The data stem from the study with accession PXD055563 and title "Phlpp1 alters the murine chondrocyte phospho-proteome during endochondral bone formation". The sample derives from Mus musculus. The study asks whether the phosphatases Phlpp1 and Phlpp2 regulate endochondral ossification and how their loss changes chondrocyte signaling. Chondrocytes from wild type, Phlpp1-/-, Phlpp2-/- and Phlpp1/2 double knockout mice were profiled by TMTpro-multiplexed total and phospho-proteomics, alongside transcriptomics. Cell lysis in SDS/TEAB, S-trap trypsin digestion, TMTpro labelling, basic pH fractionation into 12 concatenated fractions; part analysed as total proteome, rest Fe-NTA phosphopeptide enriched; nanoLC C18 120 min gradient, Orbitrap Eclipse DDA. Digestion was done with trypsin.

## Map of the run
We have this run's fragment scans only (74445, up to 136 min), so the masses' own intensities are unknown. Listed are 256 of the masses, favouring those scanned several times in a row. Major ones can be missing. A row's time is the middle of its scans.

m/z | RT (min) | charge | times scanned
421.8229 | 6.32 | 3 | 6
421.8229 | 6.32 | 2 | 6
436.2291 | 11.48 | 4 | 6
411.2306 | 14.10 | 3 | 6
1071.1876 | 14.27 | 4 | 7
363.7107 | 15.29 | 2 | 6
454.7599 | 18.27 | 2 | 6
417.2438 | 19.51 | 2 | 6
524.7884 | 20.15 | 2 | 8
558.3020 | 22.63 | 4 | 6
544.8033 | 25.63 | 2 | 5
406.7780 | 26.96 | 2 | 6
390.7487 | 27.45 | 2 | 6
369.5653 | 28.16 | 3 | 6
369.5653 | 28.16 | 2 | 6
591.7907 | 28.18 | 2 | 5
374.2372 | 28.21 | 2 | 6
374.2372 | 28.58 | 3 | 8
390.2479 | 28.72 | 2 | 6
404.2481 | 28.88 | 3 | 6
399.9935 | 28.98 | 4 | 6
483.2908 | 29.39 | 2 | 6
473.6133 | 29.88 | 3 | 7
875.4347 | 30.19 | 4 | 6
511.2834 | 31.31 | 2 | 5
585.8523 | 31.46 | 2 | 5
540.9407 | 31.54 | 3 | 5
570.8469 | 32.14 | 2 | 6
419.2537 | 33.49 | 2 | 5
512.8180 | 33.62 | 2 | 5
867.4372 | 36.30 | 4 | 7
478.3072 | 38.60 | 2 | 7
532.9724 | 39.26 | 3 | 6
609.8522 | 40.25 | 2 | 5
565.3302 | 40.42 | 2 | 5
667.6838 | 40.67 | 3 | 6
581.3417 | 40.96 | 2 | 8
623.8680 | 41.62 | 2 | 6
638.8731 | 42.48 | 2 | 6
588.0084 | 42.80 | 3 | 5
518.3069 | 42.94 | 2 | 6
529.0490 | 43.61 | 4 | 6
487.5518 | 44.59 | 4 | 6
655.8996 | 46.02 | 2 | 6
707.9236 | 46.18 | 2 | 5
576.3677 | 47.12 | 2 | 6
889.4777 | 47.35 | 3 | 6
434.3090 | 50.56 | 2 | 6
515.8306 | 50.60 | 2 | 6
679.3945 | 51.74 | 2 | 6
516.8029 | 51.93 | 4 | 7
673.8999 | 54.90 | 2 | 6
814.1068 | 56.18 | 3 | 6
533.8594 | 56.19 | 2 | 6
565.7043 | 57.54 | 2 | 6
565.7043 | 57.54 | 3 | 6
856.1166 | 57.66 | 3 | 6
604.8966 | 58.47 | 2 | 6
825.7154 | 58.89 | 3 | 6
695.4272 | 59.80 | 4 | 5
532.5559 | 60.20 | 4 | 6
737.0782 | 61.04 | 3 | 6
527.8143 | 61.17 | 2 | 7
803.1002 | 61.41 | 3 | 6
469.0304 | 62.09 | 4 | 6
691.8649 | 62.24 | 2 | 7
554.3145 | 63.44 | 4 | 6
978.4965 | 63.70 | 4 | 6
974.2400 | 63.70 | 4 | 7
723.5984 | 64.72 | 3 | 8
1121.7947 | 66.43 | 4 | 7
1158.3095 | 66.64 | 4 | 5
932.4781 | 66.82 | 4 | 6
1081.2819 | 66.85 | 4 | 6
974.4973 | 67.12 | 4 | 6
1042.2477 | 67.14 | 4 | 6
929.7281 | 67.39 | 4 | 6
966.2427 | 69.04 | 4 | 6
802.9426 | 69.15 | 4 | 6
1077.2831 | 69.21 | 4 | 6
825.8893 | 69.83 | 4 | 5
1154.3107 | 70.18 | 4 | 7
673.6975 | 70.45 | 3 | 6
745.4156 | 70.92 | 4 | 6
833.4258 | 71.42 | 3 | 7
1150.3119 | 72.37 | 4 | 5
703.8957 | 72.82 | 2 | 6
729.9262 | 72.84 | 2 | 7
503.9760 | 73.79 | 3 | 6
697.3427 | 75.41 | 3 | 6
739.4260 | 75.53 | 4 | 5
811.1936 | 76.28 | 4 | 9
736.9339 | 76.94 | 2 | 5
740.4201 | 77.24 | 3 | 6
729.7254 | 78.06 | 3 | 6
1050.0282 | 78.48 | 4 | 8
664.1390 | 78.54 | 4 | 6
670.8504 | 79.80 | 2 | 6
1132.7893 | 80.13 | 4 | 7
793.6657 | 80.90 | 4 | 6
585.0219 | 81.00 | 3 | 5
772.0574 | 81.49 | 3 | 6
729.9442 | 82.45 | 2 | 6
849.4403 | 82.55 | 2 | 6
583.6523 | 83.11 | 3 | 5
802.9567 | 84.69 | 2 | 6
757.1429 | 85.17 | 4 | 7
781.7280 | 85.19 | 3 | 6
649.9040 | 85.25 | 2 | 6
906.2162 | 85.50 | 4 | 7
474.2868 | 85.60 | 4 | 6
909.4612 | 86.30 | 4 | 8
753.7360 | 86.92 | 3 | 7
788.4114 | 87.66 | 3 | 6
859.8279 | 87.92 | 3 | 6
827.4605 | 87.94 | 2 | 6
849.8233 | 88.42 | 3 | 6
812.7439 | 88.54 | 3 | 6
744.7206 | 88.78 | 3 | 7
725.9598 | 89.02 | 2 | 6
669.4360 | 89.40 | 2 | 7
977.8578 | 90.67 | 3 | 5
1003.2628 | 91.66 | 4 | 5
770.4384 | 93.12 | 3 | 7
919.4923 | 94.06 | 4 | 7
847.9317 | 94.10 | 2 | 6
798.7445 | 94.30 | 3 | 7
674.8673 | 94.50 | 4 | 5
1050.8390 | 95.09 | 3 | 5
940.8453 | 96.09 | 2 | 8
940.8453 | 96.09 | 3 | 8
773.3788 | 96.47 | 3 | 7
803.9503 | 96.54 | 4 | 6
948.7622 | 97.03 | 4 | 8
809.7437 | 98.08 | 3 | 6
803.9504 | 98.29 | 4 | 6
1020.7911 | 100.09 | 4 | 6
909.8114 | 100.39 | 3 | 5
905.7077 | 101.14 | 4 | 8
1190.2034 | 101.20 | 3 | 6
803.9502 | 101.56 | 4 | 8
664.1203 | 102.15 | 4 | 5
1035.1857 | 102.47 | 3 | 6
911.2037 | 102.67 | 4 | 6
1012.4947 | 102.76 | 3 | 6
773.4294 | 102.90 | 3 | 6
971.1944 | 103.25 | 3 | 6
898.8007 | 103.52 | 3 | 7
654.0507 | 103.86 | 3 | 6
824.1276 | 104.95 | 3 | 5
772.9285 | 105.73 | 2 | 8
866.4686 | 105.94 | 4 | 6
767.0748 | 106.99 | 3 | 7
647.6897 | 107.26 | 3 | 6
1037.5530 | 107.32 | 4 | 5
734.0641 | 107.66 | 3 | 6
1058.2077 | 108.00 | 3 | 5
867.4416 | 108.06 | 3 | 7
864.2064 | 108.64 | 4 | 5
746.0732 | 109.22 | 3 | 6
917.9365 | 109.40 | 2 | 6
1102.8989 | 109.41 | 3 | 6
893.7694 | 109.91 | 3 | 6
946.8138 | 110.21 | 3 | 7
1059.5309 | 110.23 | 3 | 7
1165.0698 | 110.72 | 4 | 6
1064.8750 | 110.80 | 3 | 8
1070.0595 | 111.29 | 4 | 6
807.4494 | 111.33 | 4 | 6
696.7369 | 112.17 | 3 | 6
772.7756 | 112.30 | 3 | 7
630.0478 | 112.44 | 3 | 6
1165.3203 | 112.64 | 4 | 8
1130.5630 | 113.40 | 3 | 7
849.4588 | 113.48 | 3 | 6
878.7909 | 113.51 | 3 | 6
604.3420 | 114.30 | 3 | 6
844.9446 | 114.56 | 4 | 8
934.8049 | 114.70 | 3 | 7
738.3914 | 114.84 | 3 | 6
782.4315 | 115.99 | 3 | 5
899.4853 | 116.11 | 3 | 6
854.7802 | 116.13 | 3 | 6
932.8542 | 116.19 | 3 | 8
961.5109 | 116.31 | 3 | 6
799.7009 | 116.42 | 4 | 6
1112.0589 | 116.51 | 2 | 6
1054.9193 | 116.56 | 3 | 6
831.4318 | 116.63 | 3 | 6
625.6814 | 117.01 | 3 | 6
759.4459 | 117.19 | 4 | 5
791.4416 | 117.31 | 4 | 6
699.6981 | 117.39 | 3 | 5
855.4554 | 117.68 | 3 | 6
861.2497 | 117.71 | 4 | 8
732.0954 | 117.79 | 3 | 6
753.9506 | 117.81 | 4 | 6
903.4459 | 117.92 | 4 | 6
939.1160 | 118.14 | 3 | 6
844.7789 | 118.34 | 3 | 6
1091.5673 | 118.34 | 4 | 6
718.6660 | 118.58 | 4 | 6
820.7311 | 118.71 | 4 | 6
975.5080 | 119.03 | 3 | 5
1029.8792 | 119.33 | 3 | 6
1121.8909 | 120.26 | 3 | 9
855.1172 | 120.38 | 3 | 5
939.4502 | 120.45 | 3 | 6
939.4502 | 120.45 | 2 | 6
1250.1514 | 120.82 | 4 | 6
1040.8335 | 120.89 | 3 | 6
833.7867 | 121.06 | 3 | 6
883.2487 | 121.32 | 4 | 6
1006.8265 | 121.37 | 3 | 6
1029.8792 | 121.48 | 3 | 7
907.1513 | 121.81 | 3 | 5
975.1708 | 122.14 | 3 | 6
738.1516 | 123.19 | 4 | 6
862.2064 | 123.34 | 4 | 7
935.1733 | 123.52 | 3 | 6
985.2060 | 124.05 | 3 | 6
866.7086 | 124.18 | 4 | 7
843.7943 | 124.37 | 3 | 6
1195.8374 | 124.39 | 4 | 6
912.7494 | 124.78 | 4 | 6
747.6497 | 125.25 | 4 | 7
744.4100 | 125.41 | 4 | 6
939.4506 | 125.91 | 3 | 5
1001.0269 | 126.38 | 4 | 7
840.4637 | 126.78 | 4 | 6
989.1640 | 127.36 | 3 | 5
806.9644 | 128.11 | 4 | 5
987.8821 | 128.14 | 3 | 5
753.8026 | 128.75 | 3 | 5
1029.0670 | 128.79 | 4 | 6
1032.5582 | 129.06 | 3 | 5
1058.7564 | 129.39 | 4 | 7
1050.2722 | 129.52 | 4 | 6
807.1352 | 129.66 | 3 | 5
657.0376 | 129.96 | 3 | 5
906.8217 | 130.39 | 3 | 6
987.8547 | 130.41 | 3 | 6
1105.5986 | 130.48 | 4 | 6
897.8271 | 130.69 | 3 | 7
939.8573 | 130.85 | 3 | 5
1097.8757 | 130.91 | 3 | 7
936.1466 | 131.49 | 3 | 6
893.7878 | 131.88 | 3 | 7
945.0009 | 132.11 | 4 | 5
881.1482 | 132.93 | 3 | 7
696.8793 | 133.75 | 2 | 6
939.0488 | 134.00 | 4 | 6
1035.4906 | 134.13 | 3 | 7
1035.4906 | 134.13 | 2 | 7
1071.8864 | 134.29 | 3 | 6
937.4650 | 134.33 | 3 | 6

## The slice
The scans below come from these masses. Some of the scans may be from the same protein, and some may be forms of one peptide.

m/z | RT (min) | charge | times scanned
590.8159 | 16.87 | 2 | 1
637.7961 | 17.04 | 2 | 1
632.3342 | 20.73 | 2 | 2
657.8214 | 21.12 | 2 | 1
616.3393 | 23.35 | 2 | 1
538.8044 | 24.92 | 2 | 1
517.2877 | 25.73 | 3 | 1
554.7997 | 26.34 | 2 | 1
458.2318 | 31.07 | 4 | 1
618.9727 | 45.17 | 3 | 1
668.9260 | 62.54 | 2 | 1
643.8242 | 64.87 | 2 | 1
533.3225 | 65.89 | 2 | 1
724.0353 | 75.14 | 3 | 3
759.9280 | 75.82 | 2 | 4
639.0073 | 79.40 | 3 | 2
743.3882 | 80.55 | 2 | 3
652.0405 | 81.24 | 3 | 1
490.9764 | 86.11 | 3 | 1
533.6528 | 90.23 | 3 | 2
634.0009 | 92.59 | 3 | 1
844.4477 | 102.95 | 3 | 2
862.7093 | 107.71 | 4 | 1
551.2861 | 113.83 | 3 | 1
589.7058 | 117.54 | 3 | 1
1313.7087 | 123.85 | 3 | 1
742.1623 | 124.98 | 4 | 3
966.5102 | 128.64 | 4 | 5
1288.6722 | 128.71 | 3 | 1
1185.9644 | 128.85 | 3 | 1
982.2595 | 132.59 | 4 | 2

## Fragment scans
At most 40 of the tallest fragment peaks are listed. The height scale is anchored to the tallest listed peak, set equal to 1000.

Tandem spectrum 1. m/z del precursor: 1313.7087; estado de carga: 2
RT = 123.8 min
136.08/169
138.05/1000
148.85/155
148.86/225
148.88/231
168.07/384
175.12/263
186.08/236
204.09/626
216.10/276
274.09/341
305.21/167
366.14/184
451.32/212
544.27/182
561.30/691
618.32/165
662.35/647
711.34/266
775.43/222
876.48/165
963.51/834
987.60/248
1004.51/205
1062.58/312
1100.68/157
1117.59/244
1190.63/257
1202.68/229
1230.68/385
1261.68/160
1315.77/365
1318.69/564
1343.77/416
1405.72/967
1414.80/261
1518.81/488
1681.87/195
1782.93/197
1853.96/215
Top hit: [+304.2071]-QNILATYLSGAQVSTITPTSTR
Est. probability: 0.90
Assigned peaks:
y1 175.12
y5 561.30
y6 662.35
y7 775.43
y8 876.48
y9 963.51
y10 1062.58
y11 1190.63
y12 1261.68
y13 1318.69
y14 1405.72
y15 1518.81
y16 1681.87
y17 1782.93
y18 1853.96
y5-NH3 544.27
internal-SGA 216.10
immonium Y 136.08
cleaved tag 305.21

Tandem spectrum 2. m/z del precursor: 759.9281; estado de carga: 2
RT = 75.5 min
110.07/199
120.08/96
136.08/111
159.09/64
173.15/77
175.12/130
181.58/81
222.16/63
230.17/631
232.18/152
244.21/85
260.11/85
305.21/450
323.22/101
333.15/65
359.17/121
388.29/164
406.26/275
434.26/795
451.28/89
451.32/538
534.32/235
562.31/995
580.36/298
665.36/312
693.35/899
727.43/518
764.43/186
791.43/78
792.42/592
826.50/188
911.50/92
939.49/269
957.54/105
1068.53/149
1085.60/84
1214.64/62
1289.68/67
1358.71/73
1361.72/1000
Top hit: [+304.2071]-EQMVFEK[+304.2071]
Est. probability: 0.99
Assigned peaks:
y1 451.32
y2 580.36
y3 727.43
y4 826.50
y5 957.54
y6 1085.60
b1 434.26
b2 562.31
b3 693.35
b4 792.42
b5 939.49
b6 1068.53
a1 406.26
a2 534.32
a3 665.36
a4 764.43
a5 911.50
internal-QM 260.11
internal-QMV 359.17
immonium F 120.08
cleaved tag 305.21

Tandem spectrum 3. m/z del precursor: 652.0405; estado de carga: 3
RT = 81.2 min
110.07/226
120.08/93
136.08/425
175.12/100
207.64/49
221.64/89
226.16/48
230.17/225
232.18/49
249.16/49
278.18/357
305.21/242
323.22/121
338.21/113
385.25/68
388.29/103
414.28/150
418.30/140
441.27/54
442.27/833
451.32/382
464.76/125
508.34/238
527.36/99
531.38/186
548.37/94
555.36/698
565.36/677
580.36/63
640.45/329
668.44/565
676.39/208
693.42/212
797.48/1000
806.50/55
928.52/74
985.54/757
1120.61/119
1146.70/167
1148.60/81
Top hit: [+304.2071]-HLIEMGYLQGGK[+304.2071]
Est. probability: 0.99
Assigned peaks:
y1 451.32
y1^2+ 226.16
y2 508.34
y3 565.36
y4 693.42
y5 806.50
b1 442.27
b1^2+ 221.64
b2 555.36
b2^2+ 278.18
b3 668.44
b4 797.48
b5 928.52
b5^2+ 464.76
b6 985.54
b7 1148.60
y4-NH3 676.39
a1 414.28
a2 527.36
a3 640.45
a7 1120.61
immonium H 110.07
immonium Y 136.08
cleaved tag 305.21

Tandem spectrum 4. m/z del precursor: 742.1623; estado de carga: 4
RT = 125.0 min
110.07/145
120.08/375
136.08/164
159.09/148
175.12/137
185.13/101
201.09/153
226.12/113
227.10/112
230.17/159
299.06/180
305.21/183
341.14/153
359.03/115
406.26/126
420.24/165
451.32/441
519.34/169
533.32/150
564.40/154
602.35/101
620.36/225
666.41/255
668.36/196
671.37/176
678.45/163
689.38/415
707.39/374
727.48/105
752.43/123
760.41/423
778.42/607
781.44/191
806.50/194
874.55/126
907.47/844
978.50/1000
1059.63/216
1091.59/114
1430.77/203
Top hit: [+304.2071]-DLSSAEAILALFPENFHQNLK[+304.2071]
Est. probability: 0.99
Assigned peaks:
y1 451.32
y2 564.40
y3 678.45
y4 806.50
y9 1430.77
b1 420.24
b2 533.32
b3 620.36
b4 707.39
b5 778.42
b6 907.47
b7 978.50
b8 1091.59
b3-H2O 602.35
b4-H2O 689.38
b5-H2O 760.41
internal-AI 185.13
internal-AE 201.09
internal-PE 227.10
internal-PEN 341.14
immonium H 110.07
immonium F 120.08
cleaved tag 305.21

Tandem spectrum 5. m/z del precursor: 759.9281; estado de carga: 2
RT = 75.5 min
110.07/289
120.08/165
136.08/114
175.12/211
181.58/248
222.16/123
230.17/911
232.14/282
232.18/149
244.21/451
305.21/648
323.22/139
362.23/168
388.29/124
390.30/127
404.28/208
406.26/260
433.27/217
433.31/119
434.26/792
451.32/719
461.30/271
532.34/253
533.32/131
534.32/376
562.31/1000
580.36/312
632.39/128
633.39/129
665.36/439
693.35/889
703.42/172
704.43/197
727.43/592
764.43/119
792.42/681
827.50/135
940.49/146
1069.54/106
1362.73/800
The same precursor as scan 2 and at about the same time. Shared peaks include scan 2's b1, b2, b3, b4, y1, y2 and y3.
Top hit: [+304.2071]-EQMVFEK[+304.2071]
Est. probability: 0.99
Assigned peaks:
y1 451.32
y2 580.36
y3 727.43
b1 434.26
b2 562.31
b3 693.35
b4 792.42
y1-H2O 433.31
a1 406.26
a2 534.32
a3 665.36
a4 764.43
immonium F 120.08
cleaved tag 305.21

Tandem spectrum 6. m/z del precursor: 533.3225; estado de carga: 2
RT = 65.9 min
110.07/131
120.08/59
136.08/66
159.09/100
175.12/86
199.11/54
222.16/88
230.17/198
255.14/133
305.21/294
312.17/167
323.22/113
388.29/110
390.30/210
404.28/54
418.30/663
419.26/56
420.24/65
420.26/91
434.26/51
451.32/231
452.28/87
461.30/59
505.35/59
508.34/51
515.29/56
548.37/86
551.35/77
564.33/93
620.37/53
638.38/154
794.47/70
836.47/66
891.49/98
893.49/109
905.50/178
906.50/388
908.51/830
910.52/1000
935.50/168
Top hit: [+304.2071]-FVSVGPR
Est. probability: 0.90
Assigned peaks:
y1 175.12
y5 515.29
b1 452.28
b2 551.35
b3 638.38
b5 794.47
y2-NH3 255.14
y3-NH3 312.17
b3-H2O 620.37
immonium F 120.08
cleaved tag 305.21

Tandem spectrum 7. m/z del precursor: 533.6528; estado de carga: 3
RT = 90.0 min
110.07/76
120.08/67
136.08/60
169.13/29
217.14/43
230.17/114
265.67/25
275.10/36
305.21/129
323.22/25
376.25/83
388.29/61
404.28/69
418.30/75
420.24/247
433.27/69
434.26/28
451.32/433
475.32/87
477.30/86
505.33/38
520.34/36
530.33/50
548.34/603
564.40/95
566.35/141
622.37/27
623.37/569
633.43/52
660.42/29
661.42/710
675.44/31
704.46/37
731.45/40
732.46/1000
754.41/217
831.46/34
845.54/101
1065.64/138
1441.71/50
Top hit: [+304.2071]-ATALAIMGDK[+304.2071]
Est. probability: 0.99
Assigned peaks:
y1 451.32
y2 566.35
y3 623.37
y4 754.41
b1 376.25
b2 477.30
b3 548.34
b4 661.42
b5 732.46
b6 845.54
b3-H2O 530.33
a3 520.34
a4 633.43
a5 704.46
cleaved tag 305.21

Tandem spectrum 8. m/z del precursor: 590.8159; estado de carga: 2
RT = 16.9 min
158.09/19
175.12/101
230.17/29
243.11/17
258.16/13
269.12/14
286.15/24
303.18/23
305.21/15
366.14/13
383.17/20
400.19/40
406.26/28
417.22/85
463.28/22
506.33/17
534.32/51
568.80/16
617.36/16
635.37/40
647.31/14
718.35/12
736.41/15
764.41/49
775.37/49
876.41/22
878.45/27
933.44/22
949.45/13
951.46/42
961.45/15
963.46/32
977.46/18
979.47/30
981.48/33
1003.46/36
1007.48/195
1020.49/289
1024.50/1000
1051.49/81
Top hit: [+304.2071]-TGATENQR
Est. probability: 0.99
Assigned peaks:
y1 175.12
y2 303.18
y3 417.22
y5 647.31
y6 718.35
y7 775.37
b1 406.26
b2 463.28
b3 534.32
b4 635.37
b5 764.41
b6 878.45
y1-NH3 158.09
y2-NH3 286.15
y3-NH3 400.19
b4-H2O 617.36
a3 506.33
a5 736.41
cleaved tag 305.21

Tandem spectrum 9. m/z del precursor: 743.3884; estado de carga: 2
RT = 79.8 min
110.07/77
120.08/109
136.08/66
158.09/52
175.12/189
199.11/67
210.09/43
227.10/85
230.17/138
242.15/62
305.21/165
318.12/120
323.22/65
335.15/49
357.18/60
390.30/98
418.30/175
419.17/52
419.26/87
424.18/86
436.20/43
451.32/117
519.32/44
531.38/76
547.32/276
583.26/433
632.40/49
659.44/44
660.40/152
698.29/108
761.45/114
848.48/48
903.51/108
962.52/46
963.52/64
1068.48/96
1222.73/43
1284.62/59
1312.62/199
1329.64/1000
Top hit: [+304.2071]-ILQEDFTC[+57.0215]R
Est. probability: 0.99
Assigned peaks:
y1 175.12
y2 335.15
y3 436.20
y4 583.26
y5 698.29
y8 1068.48
b1 418.30
b2 531.38
b3 659.44
b5 903.51
y1-NH3 158.09
y2-NH3 318.12
y3-NH3 419.17
a1 390.30
immonium F 120.08
cleaved tag 305.21

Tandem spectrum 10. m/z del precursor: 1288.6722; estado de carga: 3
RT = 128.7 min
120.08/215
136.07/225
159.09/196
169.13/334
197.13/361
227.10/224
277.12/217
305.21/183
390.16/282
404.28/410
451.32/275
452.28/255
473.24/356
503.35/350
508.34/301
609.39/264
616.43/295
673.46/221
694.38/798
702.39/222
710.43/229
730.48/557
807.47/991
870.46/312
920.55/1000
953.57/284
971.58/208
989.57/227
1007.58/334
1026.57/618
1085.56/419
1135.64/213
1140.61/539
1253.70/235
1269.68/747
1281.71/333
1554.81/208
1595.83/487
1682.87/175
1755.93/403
Top hit: [+304.2071]-FGGQLLSFDIGDQPVFEIPLSNVSQC[+57.0215]TTGK[+304.2071] via the M+1 peak
Est. probability: 0.45
Close rivals: [+304.2071]-FGGQLLSFDIGDQ[+0.9840]PVFEIPLSNVSQC[+57.0215]TTGK[+304.2071], probability 0.30; [+304.2071]-FGGQLLSFDIGDQPVFEIPLSN[+0.9840]VSQC[+57.0215]TTGK[+304.2071], probability 0.25
Assigned peaks, assuming the first:
y1 451.32
y2 508.34
y3 609.39
y4 710.43
y5 870.46
y7 1085.56
y12 1595.83
b1 452.28
b4 694.38
b5 807.47
b6 920.55
b7 1007.58
b9 1269.68
b12 1554.81
b13 1682.87
b7-H2O 989.57
internal-PV-CO 169.13
internal-PV 197.13
internal-FE 277.12
internal-PVFE 473.24
immonium F 120.08
cleaved tag 305.21

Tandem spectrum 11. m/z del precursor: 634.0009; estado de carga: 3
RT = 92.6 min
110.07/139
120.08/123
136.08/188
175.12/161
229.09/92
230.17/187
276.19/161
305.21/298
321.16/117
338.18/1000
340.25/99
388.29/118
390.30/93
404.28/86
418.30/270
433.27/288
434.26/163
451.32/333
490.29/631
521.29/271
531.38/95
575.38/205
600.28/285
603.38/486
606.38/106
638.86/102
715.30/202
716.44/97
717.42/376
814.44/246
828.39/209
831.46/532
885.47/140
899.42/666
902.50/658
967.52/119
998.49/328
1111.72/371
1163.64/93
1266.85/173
Top hit: [+304.2071]-QGLNNAVALDFDYR
Est. probability: 0.99
Assigned peaks:
y1 175.12
y2 338.18
y4 600.28
y5 715.30
y6 828.39
y7 899.42
y8 998.49
b1 433.27
b2 490.29
b3 603.38
b4 717.42
b5 831.46
b6 902.50
y2-NH3 321.16
b5-NH3 814.44
b6-NH3 885.47
a3 575.38
internal-NN 229.09
immonium F 120.08
immonium Y 136.08
cleaved tag 305.21

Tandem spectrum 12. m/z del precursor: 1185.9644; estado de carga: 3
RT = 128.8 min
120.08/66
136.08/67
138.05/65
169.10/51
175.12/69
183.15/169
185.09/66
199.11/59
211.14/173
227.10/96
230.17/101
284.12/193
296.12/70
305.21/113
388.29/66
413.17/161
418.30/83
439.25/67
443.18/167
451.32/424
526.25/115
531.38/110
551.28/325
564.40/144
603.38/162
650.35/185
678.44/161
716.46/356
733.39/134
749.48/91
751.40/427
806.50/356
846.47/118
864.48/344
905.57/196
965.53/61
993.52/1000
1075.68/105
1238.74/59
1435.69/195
Top hit: [+304.2071]-MDVTIEPSEEPLFPADELYGIVGANLK[+304.2071]
Est. probability: 0.99
Assigned peaks:
y1 451.32
y2 564.40
y3 678.44
y4 749.48
y5 806.50
y6 905.57
y8 1075.68
y9 1238.74
b2 551.28
b3 650.35
b4 751.40
b5 864.48
b6 993.52
b10 1435.69
b4-H2O 733.39
b5-H2O 846.47
a6 965.53
internal-PA 169.10
internal-PL-CO 183.15
internal-PS 185.09
internal-EP-CO 199.11
internal-PL 211.14
internal-EP 227.10
internal-PAD 284.12
internal-PADE 413.17
internal-EPSE 443.18
internal-PADEL 526.25
immonium F 120.08
immonium Y 136.08
cleaved tag 305.21

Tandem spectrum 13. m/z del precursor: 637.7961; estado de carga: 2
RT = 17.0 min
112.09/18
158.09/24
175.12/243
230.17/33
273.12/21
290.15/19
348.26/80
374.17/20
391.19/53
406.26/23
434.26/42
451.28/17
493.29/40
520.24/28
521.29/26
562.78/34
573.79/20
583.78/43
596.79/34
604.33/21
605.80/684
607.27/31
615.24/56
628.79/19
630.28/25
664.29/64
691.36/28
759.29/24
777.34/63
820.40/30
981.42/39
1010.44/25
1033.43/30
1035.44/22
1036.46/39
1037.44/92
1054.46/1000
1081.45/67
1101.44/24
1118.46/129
Top hit: [+304.2071]-ESM[+15.9949]SETDR
Est. probability: 0.99
Assigned peaks:
y1 175.12
y2 290.15
y3 391.19
y4 520.24
y5 607.27
b1 434.26
b2 521.29
y1-NH3 158.09
y2-NH3 273.12
y3-NH3 374.17
y7-CH4SO 777.34
b3-CH4SO 604.33
b4-CH4SO 691.36
b5-CH4SO 820.40
a1 406.26
a2 493.29
p-CH4SO^2+ 605.80
p-H2O^2+ 628.79
immonium R-NH3 112.09

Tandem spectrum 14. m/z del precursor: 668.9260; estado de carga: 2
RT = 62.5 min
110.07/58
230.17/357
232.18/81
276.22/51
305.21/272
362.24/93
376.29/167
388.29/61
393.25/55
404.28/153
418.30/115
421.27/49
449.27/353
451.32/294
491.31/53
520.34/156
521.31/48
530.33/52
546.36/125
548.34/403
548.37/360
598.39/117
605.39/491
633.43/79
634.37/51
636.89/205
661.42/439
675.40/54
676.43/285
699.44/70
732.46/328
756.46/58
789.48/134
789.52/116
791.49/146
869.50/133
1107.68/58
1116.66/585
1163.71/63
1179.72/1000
Top hit: [+304.2071]-GSVLAGPK[+304.2071]
Est. probability: 0.99
Assigned peaks:
y1 451.32
y2 548.37
y3 605.39
y4 676.43
y5 789.52
b1 362.24
b2 449.27
b3 548.34
b4 661.42
b5 732.46
b6 789.48
b3-H2O 530.33
a2 421.27
a3 520.34
a4 633.43
cleaved tag 305.21

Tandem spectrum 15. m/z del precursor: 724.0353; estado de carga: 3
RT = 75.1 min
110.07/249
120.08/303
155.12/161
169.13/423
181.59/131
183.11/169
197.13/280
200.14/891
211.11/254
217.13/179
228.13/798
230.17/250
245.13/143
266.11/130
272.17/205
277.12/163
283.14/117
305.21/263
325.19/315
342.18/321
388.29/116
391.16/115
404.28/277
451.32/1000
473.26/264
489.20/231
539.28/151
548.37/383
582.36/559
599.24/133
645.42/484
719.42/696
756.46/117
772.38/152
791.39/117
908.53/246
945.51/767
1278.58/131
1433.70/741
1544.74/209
Top hit: NLNAPVQPFEDPEHMK[+304.2071]
Est. probability: 0.90
Assigned peaks:
y1 451.32
y2 582.36
y3 719.42
y5 945.51
y5^2+ 473.26
y9 1433.70
b2 228.13
b3 342.18
y10-NH3 1544.74
y10-H2O^2+ 772.38
b2-NH3 211.11
a2 200.14
internal-PV-CO 169.13
internal-PV 197.13
internal-PF-CO 217.13
internal-PF 245.13
internal-FE 277.12
internal-NAP 283.14
internal-PVQ 325.19
internal-PFED 489.20
immonium H 110.07
immonium F 120.08
cleaved tag 305.21

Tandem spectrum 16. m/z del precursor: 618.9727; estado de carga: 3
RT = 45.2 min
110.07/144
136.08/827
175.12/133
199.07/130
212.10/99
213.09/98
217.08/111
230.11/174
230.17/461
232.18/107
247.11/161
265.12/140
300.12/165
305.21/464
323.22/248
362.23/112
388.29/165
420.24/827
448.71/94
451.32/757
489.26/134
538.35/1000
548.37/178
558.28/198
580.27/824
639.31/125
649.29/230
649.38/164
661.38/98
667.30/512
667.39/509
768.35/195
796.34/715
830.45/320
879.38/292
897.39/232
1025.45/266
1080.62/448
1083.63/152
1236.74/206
Top hit: [+304.2071]-N[+0.9840]C[+57.0215]SETQYESK[+304.2071]
Est. probability: 0.99
Assigned peaks:
y1 451.32
y2 538.35
y3 667.39
y4 830.45
b1 420.24
b2 580.27
b3 667.30
b4 796.34
b5 897.39
b6 1025.45
y3-H2O 649.38
b3-H2O 649.29
b5-H2O 879.38
a3 639.31
a4 768.35
internal-SE-H2O 199.07
internal-TQ-H2O 212.10
internal-SE 217.08
internal-TQ 230.11
immonium Y 136.08
cleaved tag 305.21

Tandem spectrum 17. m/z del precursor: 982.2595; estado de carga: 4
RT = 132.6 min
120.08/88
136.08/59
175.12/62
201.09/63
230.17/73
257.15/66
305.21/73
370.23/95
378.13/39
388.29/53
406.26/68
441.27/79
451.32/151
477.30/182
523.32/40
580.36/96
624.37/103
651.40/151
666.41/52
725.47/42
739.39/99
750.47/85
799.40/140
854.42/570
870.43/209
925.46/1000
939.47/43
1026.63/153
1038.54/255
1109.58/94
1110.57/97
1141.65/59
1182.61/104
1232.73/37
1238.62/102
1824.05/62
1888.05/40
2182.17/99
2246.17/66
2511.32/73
Top hit: [+304.2071]-TAFDDAIAELDTLNEDSYK[+304.2071]DSTLIM[+15.9949]QLLR
Est. probability: 0.90
Assigned peaks:
y1 175.12
y13 1888.05
y16 2246.17
b1 406.26
b2 477.30
b3 624.37
b4 739.39
b5 854.42
b6 925.46
b7 1038.54
b8 1109.58
b9 1238.62
y6-CH4SO 725.47
y9-CH4SO 1026.63
y10-CH4SO 1141.65
y13-CH4SO 1824.05
y16-CH4SO 2182.17
y19-CH4SO 2511.32
internal-AE 201.09
internal-FDD 378.13
immonium F 120.08
immonium Y 136.08
cleaved tag 305.21
b8 M+1 1110.57

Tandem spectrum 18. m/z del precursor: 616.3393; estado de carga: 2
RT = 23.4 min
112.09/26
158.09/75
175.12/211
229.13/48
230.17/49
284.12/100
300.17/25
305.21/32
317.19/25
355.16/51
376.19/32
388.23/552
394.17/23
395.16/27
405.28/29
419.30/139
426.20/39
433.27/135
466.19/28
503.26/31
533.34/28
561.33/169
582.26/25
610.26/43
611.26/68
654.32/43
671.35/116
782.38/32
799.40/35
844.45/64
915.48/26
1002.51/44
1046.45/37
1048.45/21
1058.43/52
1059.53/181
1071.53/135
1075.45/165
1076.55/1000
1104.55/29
Top hit: [+304.2071]-QQPADAAAR
Est. probability: 0.99
Assigned peaks:
y1 175.12
y3 317.19
y4 388.23
y5 503.26
y7 671.35
y8 799.40
b1 433.27
b2 561.33
b5 844.45
b6 915.48
y1-NH3 158.09
y2-NH3 229.13
y3-NH3 300.17
y7-NH3 654.32
y8-NH3 782.38
a1 405.28
a2 533.34
internal-PAD 284.12
internal-PADA 355.16
internal-PADAA 426.20
immonium R-NH3 112.09
cleaved tag 305.21

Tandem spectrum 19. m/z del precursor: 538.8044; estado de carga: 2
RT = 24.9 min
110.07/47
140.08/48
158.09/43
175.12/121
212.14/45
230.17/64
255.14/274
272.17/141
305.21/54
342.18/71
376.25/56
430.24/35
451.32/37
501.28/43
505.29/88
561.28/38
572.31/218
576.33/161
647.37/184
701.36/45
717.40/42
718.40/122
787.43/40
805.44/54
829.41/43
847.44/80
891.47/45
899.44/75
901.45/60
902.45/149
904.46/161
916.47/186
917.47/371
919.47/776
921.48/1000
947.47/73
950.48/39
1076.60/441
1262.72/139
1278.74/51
Top hit: [+304.2071]-AEAAASPR
Est. probability: 0.99
Assigned peaks:
y1 175.12
y2 272.17
y4 430.24
y5 501.28
y6 572.31
y7 701.36
b1 376.25
b2 505.29
b3 576.33
b4 647.37
b5 718.40
b6 805.44
y1-NH3 158.09
y2-NH3 255.14
y3-NH3 342.18
b6-H2O 787.43
p 1076.60
cleaved tag 305.21

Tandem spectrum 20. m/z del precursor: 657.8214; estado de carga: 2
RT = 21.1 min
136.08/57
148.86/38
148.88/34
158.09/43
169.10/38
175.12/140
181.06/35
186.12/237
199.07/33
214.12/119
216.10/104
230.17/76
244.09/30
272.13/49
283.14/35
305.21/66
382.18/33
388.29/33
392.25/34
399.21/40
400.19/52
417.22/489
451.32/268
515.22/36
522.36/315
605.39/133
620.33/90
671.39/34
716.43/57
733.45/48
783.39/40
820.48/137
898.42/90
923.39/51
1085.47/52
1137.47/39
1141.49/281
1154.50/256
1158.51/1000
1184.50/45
Top hit: [+304.2071]-SGGGGYN[+0.9840]QNR
Est. probability: 0.99
Assigned peaks:
y1 175.12
y3 417.22
y9 923.39
b1 392.25
b5 620.33
b6 783.39
b7 898.42
y1-NH3 158.09
y2-NH3 272.13
y3-H2O 399.21
y3-NH3 400.19
y4-NH3 515.22
immonium Y 136.08
cleaved tag 305.21

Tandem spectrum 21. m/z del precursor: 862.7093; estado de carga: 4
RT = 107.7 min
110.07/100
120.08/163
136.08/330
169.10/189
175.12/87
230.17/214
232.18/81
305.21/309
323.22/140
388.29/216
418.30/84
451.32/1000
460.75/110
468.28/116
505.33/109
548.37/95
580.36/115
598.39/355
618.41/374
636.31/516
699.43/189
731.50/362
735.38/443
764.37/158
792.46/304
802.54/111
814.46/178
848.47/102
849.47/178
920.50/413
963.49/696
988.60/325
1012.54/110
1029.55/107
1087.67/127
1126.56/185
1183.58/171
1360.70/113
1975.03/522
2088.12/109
Top hit: [+304.2071]-SEDVLDYGPFK[+304.2071]DIPAYSQDTFK[+304.2071]
Est. probability: 0.99
Assigned peaks:
y1 451.32
y2 598.39
y3 699.43
y4 814.46
y6 1029.55
y9 1360.70
b3 636.31
b4 735.38
b5 848.47
b6 963.49
b7 1126.56
b8 1183.58
b12 1975.03
b13 2088.12
internal-PA 169.10
internal-PFK[+304.2071]D 792.46
immonium F 120.08
immonium Y 136.08
cleaved tag 305.21
Apparently also in the isolation window: [+304.2071]-TVLIAADVLPDGPVPQDEK[+304.2071] (3+, m/z 862.49): b2 505.33, y2 580.36, b3 618.41, b4 731.50, b5 802.54, y5 920.50, b7 988.60, b8 1087.67

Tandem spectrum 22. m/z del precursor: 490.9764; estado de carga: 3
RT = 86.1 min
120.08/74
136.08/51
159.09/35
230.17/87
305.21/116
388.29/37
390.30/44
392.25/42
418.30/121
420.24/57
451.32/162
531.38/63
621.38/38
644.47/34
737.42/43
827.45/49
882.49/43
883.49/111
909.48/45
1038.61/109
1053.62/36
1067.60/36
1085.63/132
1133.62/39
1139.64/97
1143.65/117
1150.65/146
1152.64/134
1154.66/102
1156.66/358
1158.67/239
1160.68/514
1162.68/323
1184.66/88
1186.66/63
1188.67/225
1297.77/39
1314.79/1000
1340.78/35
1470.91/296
Top hit: [+304.2071]-IILPEGAK[+304.2071] plus a sodium ion in place of a proton (+21.982 Da), site not determined
Est. probability: 0.40
Assigned peaks:
y1 451.32
y5 827.45
y7 1053.62
b1 418.30
b2 531.38
b3 644.47
a1 390.30
p 1470.91
cleaved tag 305.21

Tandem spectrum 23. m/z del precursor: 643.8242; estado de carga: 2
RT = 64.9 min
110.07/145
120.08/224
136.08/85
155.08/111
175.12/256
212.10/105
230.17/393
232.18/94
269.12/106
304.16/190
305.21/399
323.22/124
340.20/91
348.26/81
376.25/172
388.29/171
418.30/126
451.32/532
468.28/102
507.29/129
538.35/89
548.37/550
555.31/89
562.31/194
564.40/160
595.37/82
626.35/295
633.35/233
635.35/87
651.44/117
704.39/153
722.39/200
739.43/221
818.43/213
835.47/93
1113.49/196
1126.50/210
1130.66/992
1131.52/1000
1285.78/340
Top hit: [+304.2071]-LMSSMEER
Est. probability: 0.90
Assigned peaks:
y1 175.12
y2 304.16
b1 418.30
cleaved tag 305.21

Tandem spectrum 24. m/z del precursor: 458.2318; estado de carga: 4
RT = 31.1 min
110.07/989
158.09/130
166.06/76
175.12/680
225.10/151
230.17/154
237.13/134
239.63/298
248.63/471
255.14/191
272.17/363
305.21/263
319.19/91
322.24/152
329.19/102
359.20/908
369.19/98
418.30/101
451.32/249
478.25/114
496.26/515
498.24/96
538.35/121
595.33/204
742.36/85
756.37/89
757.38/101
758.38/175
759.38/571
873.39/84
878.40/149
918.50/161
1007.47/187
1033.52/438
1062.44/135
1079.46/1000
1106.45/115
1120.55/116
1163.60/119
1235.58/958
Top hit: [+304.2071]-LNRDDDSDVHSPR
Est. probability: 0.99
Assigned peaks:
y1 175.12
y2 272.17
y3 359.20
y4 496.26
y4^2+ 248.63
y5 595.33
b1 418.30
b5 918.50
b6 1033.52
b7 1120.55
b8 1235.58
y1-NH3 158.09
y2-NH3 255.14
y4-H2O 478.25
y4-H2O^2+ 239.63
internal-HS 225.10
internal-VH 237.13
immonium H 110.07
cleaved tag 305.21

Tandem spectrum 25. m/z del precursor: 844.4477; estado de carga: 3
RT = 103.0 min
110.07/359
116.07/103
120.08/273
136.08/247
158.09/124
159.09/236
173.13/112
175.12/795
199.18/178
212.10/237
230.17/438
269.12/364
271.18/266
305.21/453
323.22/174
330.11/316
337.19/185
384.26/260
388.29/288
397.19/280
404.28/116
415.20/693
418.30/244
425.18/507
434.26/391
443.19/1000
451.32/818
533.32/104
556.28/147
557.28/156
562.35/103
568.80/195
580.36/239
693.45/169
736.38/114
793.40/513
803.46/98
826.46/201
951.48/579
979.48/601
Top hit: [+304.2071]-ETGSGGWPNGLTVDYLEK[+304.2071]
Est. probability: 0.90
Assigned peaks:
y1 451.32
y2 580.36
y3 693.45
b1 434.26
b5 736.38
b6 793.40
b7 979.48
y2-H2O 562.35
a7 951.48
internal-PNG 269.12
immonium Y 136.08
immonium W 159.09
cleaved tag 305.21

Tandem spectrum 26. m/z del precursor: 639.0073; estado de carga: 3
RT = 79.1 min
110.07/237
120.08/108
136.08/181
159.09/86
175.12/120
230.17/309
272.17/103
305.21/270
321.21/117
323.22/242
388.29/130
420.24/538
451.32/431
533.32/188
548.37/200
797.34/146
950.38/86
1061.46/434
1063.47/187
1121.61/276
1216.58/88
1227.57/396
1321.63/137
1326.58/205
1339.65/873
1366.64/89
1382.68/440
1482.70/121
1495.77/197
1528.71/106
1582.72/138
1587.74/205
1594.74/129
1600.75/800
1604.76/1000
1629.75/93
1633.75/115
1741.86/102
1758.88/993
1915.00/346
Top hit: [+304.2071]-DIPAYSQDTFK[+304.2071] plus a sodium ion in place of a proton (+21.982 Da), site not determined
Est. probability: 0.40
Assigned peaks:
y1 451.32
y9 1382.68
y10 1495.77
b1 420.24
b2 533.32
b8 1216.58
p 1915.00
immonium F 120.08
immonium Y 136.08
cleaved tag 305.21

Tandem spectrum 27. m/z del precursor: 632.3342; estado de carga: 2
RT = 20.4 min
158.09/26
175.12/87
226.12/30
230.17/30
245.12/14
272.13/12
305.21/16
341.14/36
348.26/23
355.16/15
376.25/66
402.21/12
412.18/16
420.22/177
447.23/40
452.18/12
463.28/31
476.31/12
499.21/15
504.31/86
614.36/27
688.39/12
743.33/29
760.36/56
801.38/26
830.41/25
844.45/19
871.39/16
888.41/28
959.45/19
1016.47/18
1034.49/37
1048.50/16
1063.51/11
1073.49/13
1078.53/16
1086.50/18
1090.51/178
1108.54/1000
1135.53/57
Top hit: [+304.2071]-ASPQEGTNR
Est. probability: 0.99
Assigned peaks:
y1 175.12
y4 447.23
y7 801.38
y8 888.41
b1 376.25
b2 463.28
b4 688.39
y1-NH3 158.09
y2-NH3 272.13
y8-NH3 871.39
a1 348.26
cleaved tag 305.21

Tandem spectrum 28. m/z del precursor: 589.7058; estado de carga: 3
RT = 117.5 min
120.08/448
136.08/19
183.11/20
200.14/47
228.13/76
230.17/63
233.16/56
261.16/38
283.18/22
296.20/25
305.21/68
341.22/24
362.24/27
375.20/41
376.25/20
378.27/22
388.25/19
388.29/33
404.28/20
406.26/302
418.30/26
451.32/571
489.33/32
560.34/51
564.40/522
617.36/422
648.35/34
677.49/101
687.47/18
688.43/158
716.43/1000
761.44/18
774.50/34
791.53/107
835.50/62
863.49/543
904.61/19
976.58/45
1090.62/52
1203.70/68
Top hit: [+304.2071]-TPGGVFLNLLK[+304.2071]
Est. probability: 0.99
Assigned peaks:
y1 451.32
y2 564.40
y3 677.49
y4 791.53
y5 904.61
b1 406.26
b3 560.34
b4 617.36
b5 716.43
b6 863.49
b7 976.58
b8 1090.62
b9 1203.70
y4-NH3 774.50
a1 378.27
a5 688.43
a6 835.50
internal-LN-CO 200.14
internal-LN 228.13
internal-FL-CO 233.16
internal-FL 261.16
internal-LNL 341.22
internal-FLN 375.20
immonium F 120.08
cleaved tag 305.21

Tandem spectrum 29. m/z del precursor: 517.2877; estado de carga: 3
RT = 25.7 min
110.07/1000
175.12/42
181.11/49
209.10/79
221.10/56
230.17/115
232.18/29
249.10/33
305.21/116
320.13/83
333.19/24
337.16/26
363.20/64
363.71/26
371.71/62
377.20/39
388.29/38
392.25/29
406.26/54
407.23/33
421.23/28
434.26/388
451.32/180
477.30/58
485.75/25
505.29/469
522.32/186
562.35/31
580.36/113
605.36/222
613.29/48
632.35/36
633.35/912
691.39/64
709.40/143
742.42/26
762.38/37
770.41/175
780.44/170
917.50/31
Top hit: [+304.2071]-EAQHAEEK[+304.2071]
Est. probability: 0.99
Assigned peaks:
y1 451.32
y2 580.36
y3 709.40
y4 780.44
y5 917.50
b1 434.26
b2 505.29
b3 633.35
b4 770.41
b5^2+ 421.23
b6^2+ 485.75
y2-H2O 562.35
y3-H2O 691.39
b4-NH3^2+ 377.20
a1 406.26
a2 477.30
a3 605.36
a4 742.42
internal-HA-CO 181.11
internal-HA 209.10
internal-AQH 337.16
immonium H 110.07
cleaved tag 305.21

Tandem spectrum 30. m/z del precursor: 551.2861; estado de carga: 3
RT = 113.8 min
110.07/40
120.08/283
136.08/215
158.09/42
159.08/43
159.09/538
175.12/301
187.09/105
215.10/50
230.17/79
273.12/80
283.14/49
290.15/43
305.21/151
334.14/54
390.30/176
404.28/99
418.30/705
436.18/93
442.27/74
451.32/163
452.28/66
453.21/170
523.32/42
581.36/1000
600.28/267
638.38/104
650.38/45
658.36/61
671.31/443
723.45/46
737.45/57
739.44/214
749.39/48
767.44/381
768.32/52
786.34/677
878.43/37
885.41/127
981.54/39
Top hit: [+304.2071]-LYWVDAFYDR
Est. probability: 0.99
Assigned peaks:
y1 175.12
y2 290.15
y3 453.21
y4 600.28
y5 671.31
y6 786.34
y7 885.41
b1 418.30
b2 581.36
b3 767.44
b5 981.54
y1-NH3 158.09
y2-NH3 273.12
y3-NH3 436.18
a1 390.30
a3 739.44
internal-VD 215.10
internal-DAF 334.14
immonium F 120.08
immonium Y 136.08
immonium W 159.09
cleaved tag 305.21

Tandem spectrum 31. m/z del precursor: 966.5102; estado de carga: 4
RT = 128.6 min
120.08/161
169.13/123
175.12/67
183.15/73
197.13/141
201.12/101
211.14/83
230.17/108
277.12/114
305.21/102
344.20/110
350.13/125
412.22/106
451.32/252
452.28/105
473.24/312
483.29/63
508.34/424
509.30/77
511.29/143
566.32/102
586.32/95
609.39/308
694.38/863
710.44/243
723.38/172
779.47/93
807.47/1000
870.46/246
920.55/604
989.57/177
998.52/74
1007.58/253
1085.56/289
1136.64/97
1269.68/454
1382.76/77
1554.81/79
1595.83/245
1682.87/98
Top hit: [+304.2071]-FGGQLLSFDIGDQPVFEIPLSNVSQC[+57.0215]TTGK[+304.2071]
Est. probability: 0.99
Assigned peaks:
y1 451.32
y2 508.34
y3 609.39
y4 710.44
y5 870.46
y6 998.52
y7 1085.56
y12 1595.83
b1 452.28
b2 509.30
b3 566.32
b4 694.38
b5 807.47
b6 920.55
b7 1007.58
b9 1269.68
b10 1382.76
b12 1554.81
b13 1682.87
b7-H2O 989.57
b8-H2O 1136.64
a5 779.47
internal-PV-CO 169.13
internal-IP-CO 183.15
internal-PV 197.13
internal-LS 201.12
internal-IP 211.14
internal-FE 277.12
internal-PVF 344.20
internal-SFD 350.13
internal-PLSN 412.22
internal-PVFE 473.24
internal-PLSNV 511.29
internal-PVFEI 586.32
immonium F 120.08
cleaved tag 305.21

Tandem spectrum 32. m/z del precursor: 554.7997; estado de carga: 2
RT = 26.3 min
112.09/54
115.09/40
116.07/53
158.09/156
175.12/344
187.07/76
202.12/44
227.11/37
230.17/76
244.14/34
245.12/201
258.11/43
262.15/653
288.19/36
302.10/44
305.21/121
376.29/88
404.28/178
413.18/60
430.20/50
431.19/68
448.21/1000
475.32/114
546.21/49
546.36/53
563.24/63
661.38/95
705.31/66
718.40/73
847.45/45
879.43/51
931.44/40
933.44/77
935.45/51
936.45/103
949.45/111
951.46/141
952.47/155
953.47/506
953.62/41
Top hit: [+304.2071]-VAADGESR
Est. probability: 0.99
Assigned peaks:
y1 175.12
y2 262.15
y4 448.21
y5 563.24
y7 705.31
b1 404.28
b2 475.32
b3 546.36
b4 661.38
b5 718.40
b6 847.45
y1-NH3 158.09
y2-H2O 244.14
y2-NH3 245.12
y4-H2O 430.20
y4-NH3 431.19
y5-NH3 546.21
a1 376.29
internal-AD 187.07
internal-AAD 258.11
internal-DGE 302.10
immonium R-NH3 112.09
cleaved tag 305.21

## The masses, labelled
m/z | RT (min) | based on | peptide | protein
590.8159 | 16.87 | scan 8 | [+304.2071]-TGATENQR | Ccdc8
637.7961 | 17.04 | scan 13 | [+304.2071]-ESM[+15.9949]SETDR | Ehmt1
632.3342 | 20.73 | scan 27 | [+304.2071]-ASPQEGTNR | Ehmt1
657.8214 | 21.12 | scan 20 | [+304.2071]-SGGGGYN[+0.9840]QNR | Hnrnpul1
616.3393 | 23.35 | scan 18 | [+304.2071]-QQPADAAAR | Emilin1
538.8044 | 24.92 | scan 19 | [+304.2071]-AEAAASPR | Ccdc8
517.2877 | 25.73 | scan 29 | [+304.2071]-EAQHAEEK[+304.2071] | Bicd2
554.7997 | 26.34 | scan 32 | [+304.2071]-VAADGESR | Bicd2
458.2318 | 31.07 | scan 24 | [+304.2071]-LNRDDDSDVHSPR | Sorbs1
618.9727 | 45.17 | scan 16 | [+304.2071]-N[+0.9840]C[+57.0215]SETQYESK[+304.2071] | Ywhag
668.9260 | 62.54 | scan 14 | [+304.2071]-GSVLAGPK[+304.2071] | Wasf2
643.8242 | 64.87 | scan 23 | [+304.2071]-LMSSMEER | Emilin1
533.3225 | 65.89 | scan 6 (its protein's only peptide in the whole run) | [+304.2071]-FVSVGPR | Nfia (rests on one peptide)
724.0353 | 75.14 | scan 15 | NLNAPVQPFEDPEHMK[+304.2071] | Lrp1
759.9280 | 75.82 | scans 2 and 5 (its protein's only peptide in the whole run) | [+304.2071]-EQMVFEK[+304.2071] | Copz2 (rests on one peptide)
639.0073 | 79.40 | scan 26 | [+304.2071]-DIPAYSQDTFK[+304.2071] plus a sodium ion in place of a proton (+21.982 Da), site not determined (only a guess) | Rpn1, if the peptide is right
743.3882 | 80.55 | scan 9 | [+304.2071]-ILQEDFTC[+57.0215]R | Lrp1
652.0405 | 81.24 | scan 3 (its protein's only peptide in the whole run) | [+304.2071]-HLIEMGYLQGGK[+304.2071] | Cmas (rests on one peptide)
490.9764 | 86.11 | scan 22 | [+304.2071]-IILPEGAK[+304.2071] + a sodium ion in place of a proton (+21.982 Da) (site open) (only a guess) | Rpn1, if the peptide is right
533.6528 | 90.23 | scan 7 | [+304.2071]-ATALAIMGDK[+304.2071] | Lrp1
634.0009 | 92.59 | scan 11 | [+304.2071]-QGLNNAVALDFDYR | Lrp1
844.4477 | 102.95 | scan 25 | [+304.2071]-ETGSGGWPNGLTVDYLEK[+304.2071] | Lrp1
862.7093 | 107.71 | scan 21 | [+304.2071]-SEDVLDYGPFK[+304.2071]DIPAYSQDTFK[+304.2071] | Rpn1
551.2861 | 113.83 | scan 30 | [+304.2071]-LYWVDAFYDR | Lrp1
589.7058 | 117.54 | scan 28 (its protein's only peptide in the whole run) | [+304.2071]-TPGGVFLNLLK[+304.2071] | Phax (rests on one peptide)
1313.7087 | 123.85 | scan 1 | [+304.2071]-QNILATYLSGAQVSTITPTSTR | Lrp1
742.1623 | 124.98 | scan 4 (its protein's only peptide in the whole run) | [+304.2071]-DLSSAEAILALFPENFHQNLK[+304.2071] | Commd9 (rests on one peptide)
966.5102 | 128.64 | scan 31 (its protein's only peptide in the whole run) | [+304.2071]-FGGQLLSFDIGDQPVFEIPLSNVSQC[+57.0215]TTGK[+304.2071] | Ssrp1 (rests on one peptide)
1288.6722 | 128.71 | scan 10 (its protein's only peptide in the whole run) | [+304.2071]-FGGQLLSFDIGDQPVFEIPLSNVSQC[+57.0215]TTGK[+304.2071] via the M+1 peak (uncertain) | Ssrp1 (rests on one peptide)
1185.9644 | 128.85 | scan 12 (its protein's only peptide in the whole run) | [+304.2071]-MDVTIEPSEEPLFPADELYGIVGANLK[+304.2071] | Mccc2 (rests on one peptide)
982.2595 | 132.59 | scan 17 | [+304.2071]-TAFDDAIAELDTLNEDSYK[+304.2071]DSTLIM[+15.9949]QLLR | Ywhag

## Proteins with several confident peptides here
- Scans 1, 7, 9, 11, 15, 25 and 30: 7 peptides of Prolow-density lipoprotein receptor-related protein 1 (Lrp1, Q91ZX7). These scans cover residues 208-229, 714-723, 1430-1447, 1790-1799, 2220-2235, 2511-2519 and 3055-3068 of its 4545 residues.
- Scans 8 and 19: 2 peptides of Coiled-coil domain-containing protein 8 homolog (Ccdc8, D3YZV8). These scans cover residues 320-327 and 576-583 of its 685 residues.
- Scans 13 and 27: 2 peptides of Histone-lysine N-methyltransferase EHMT1 (Ehmt1, Q5DW34). These scans cover residues 80-88 and 378-385 of its 1296 residues.
- Scans 16 and 17: 2 peptides of 14-3-3 protein gamma (Ywhag, P61982). These scans cover residues 111-120 and 199-227 of its 247 residues.
- Scans 18 and 23: 2 peptides of EMILIN-1 (Emilin1, Q99K41). These scans cover residues 224-232 and 330-337 of its 1017 residues.
- Scans 29 and 32: 2 peptides of Protein bicaudal D homolog 2 (Bicd2, Q921C5). These scans cover residues 92-99 and 466-473 of its 820 residues.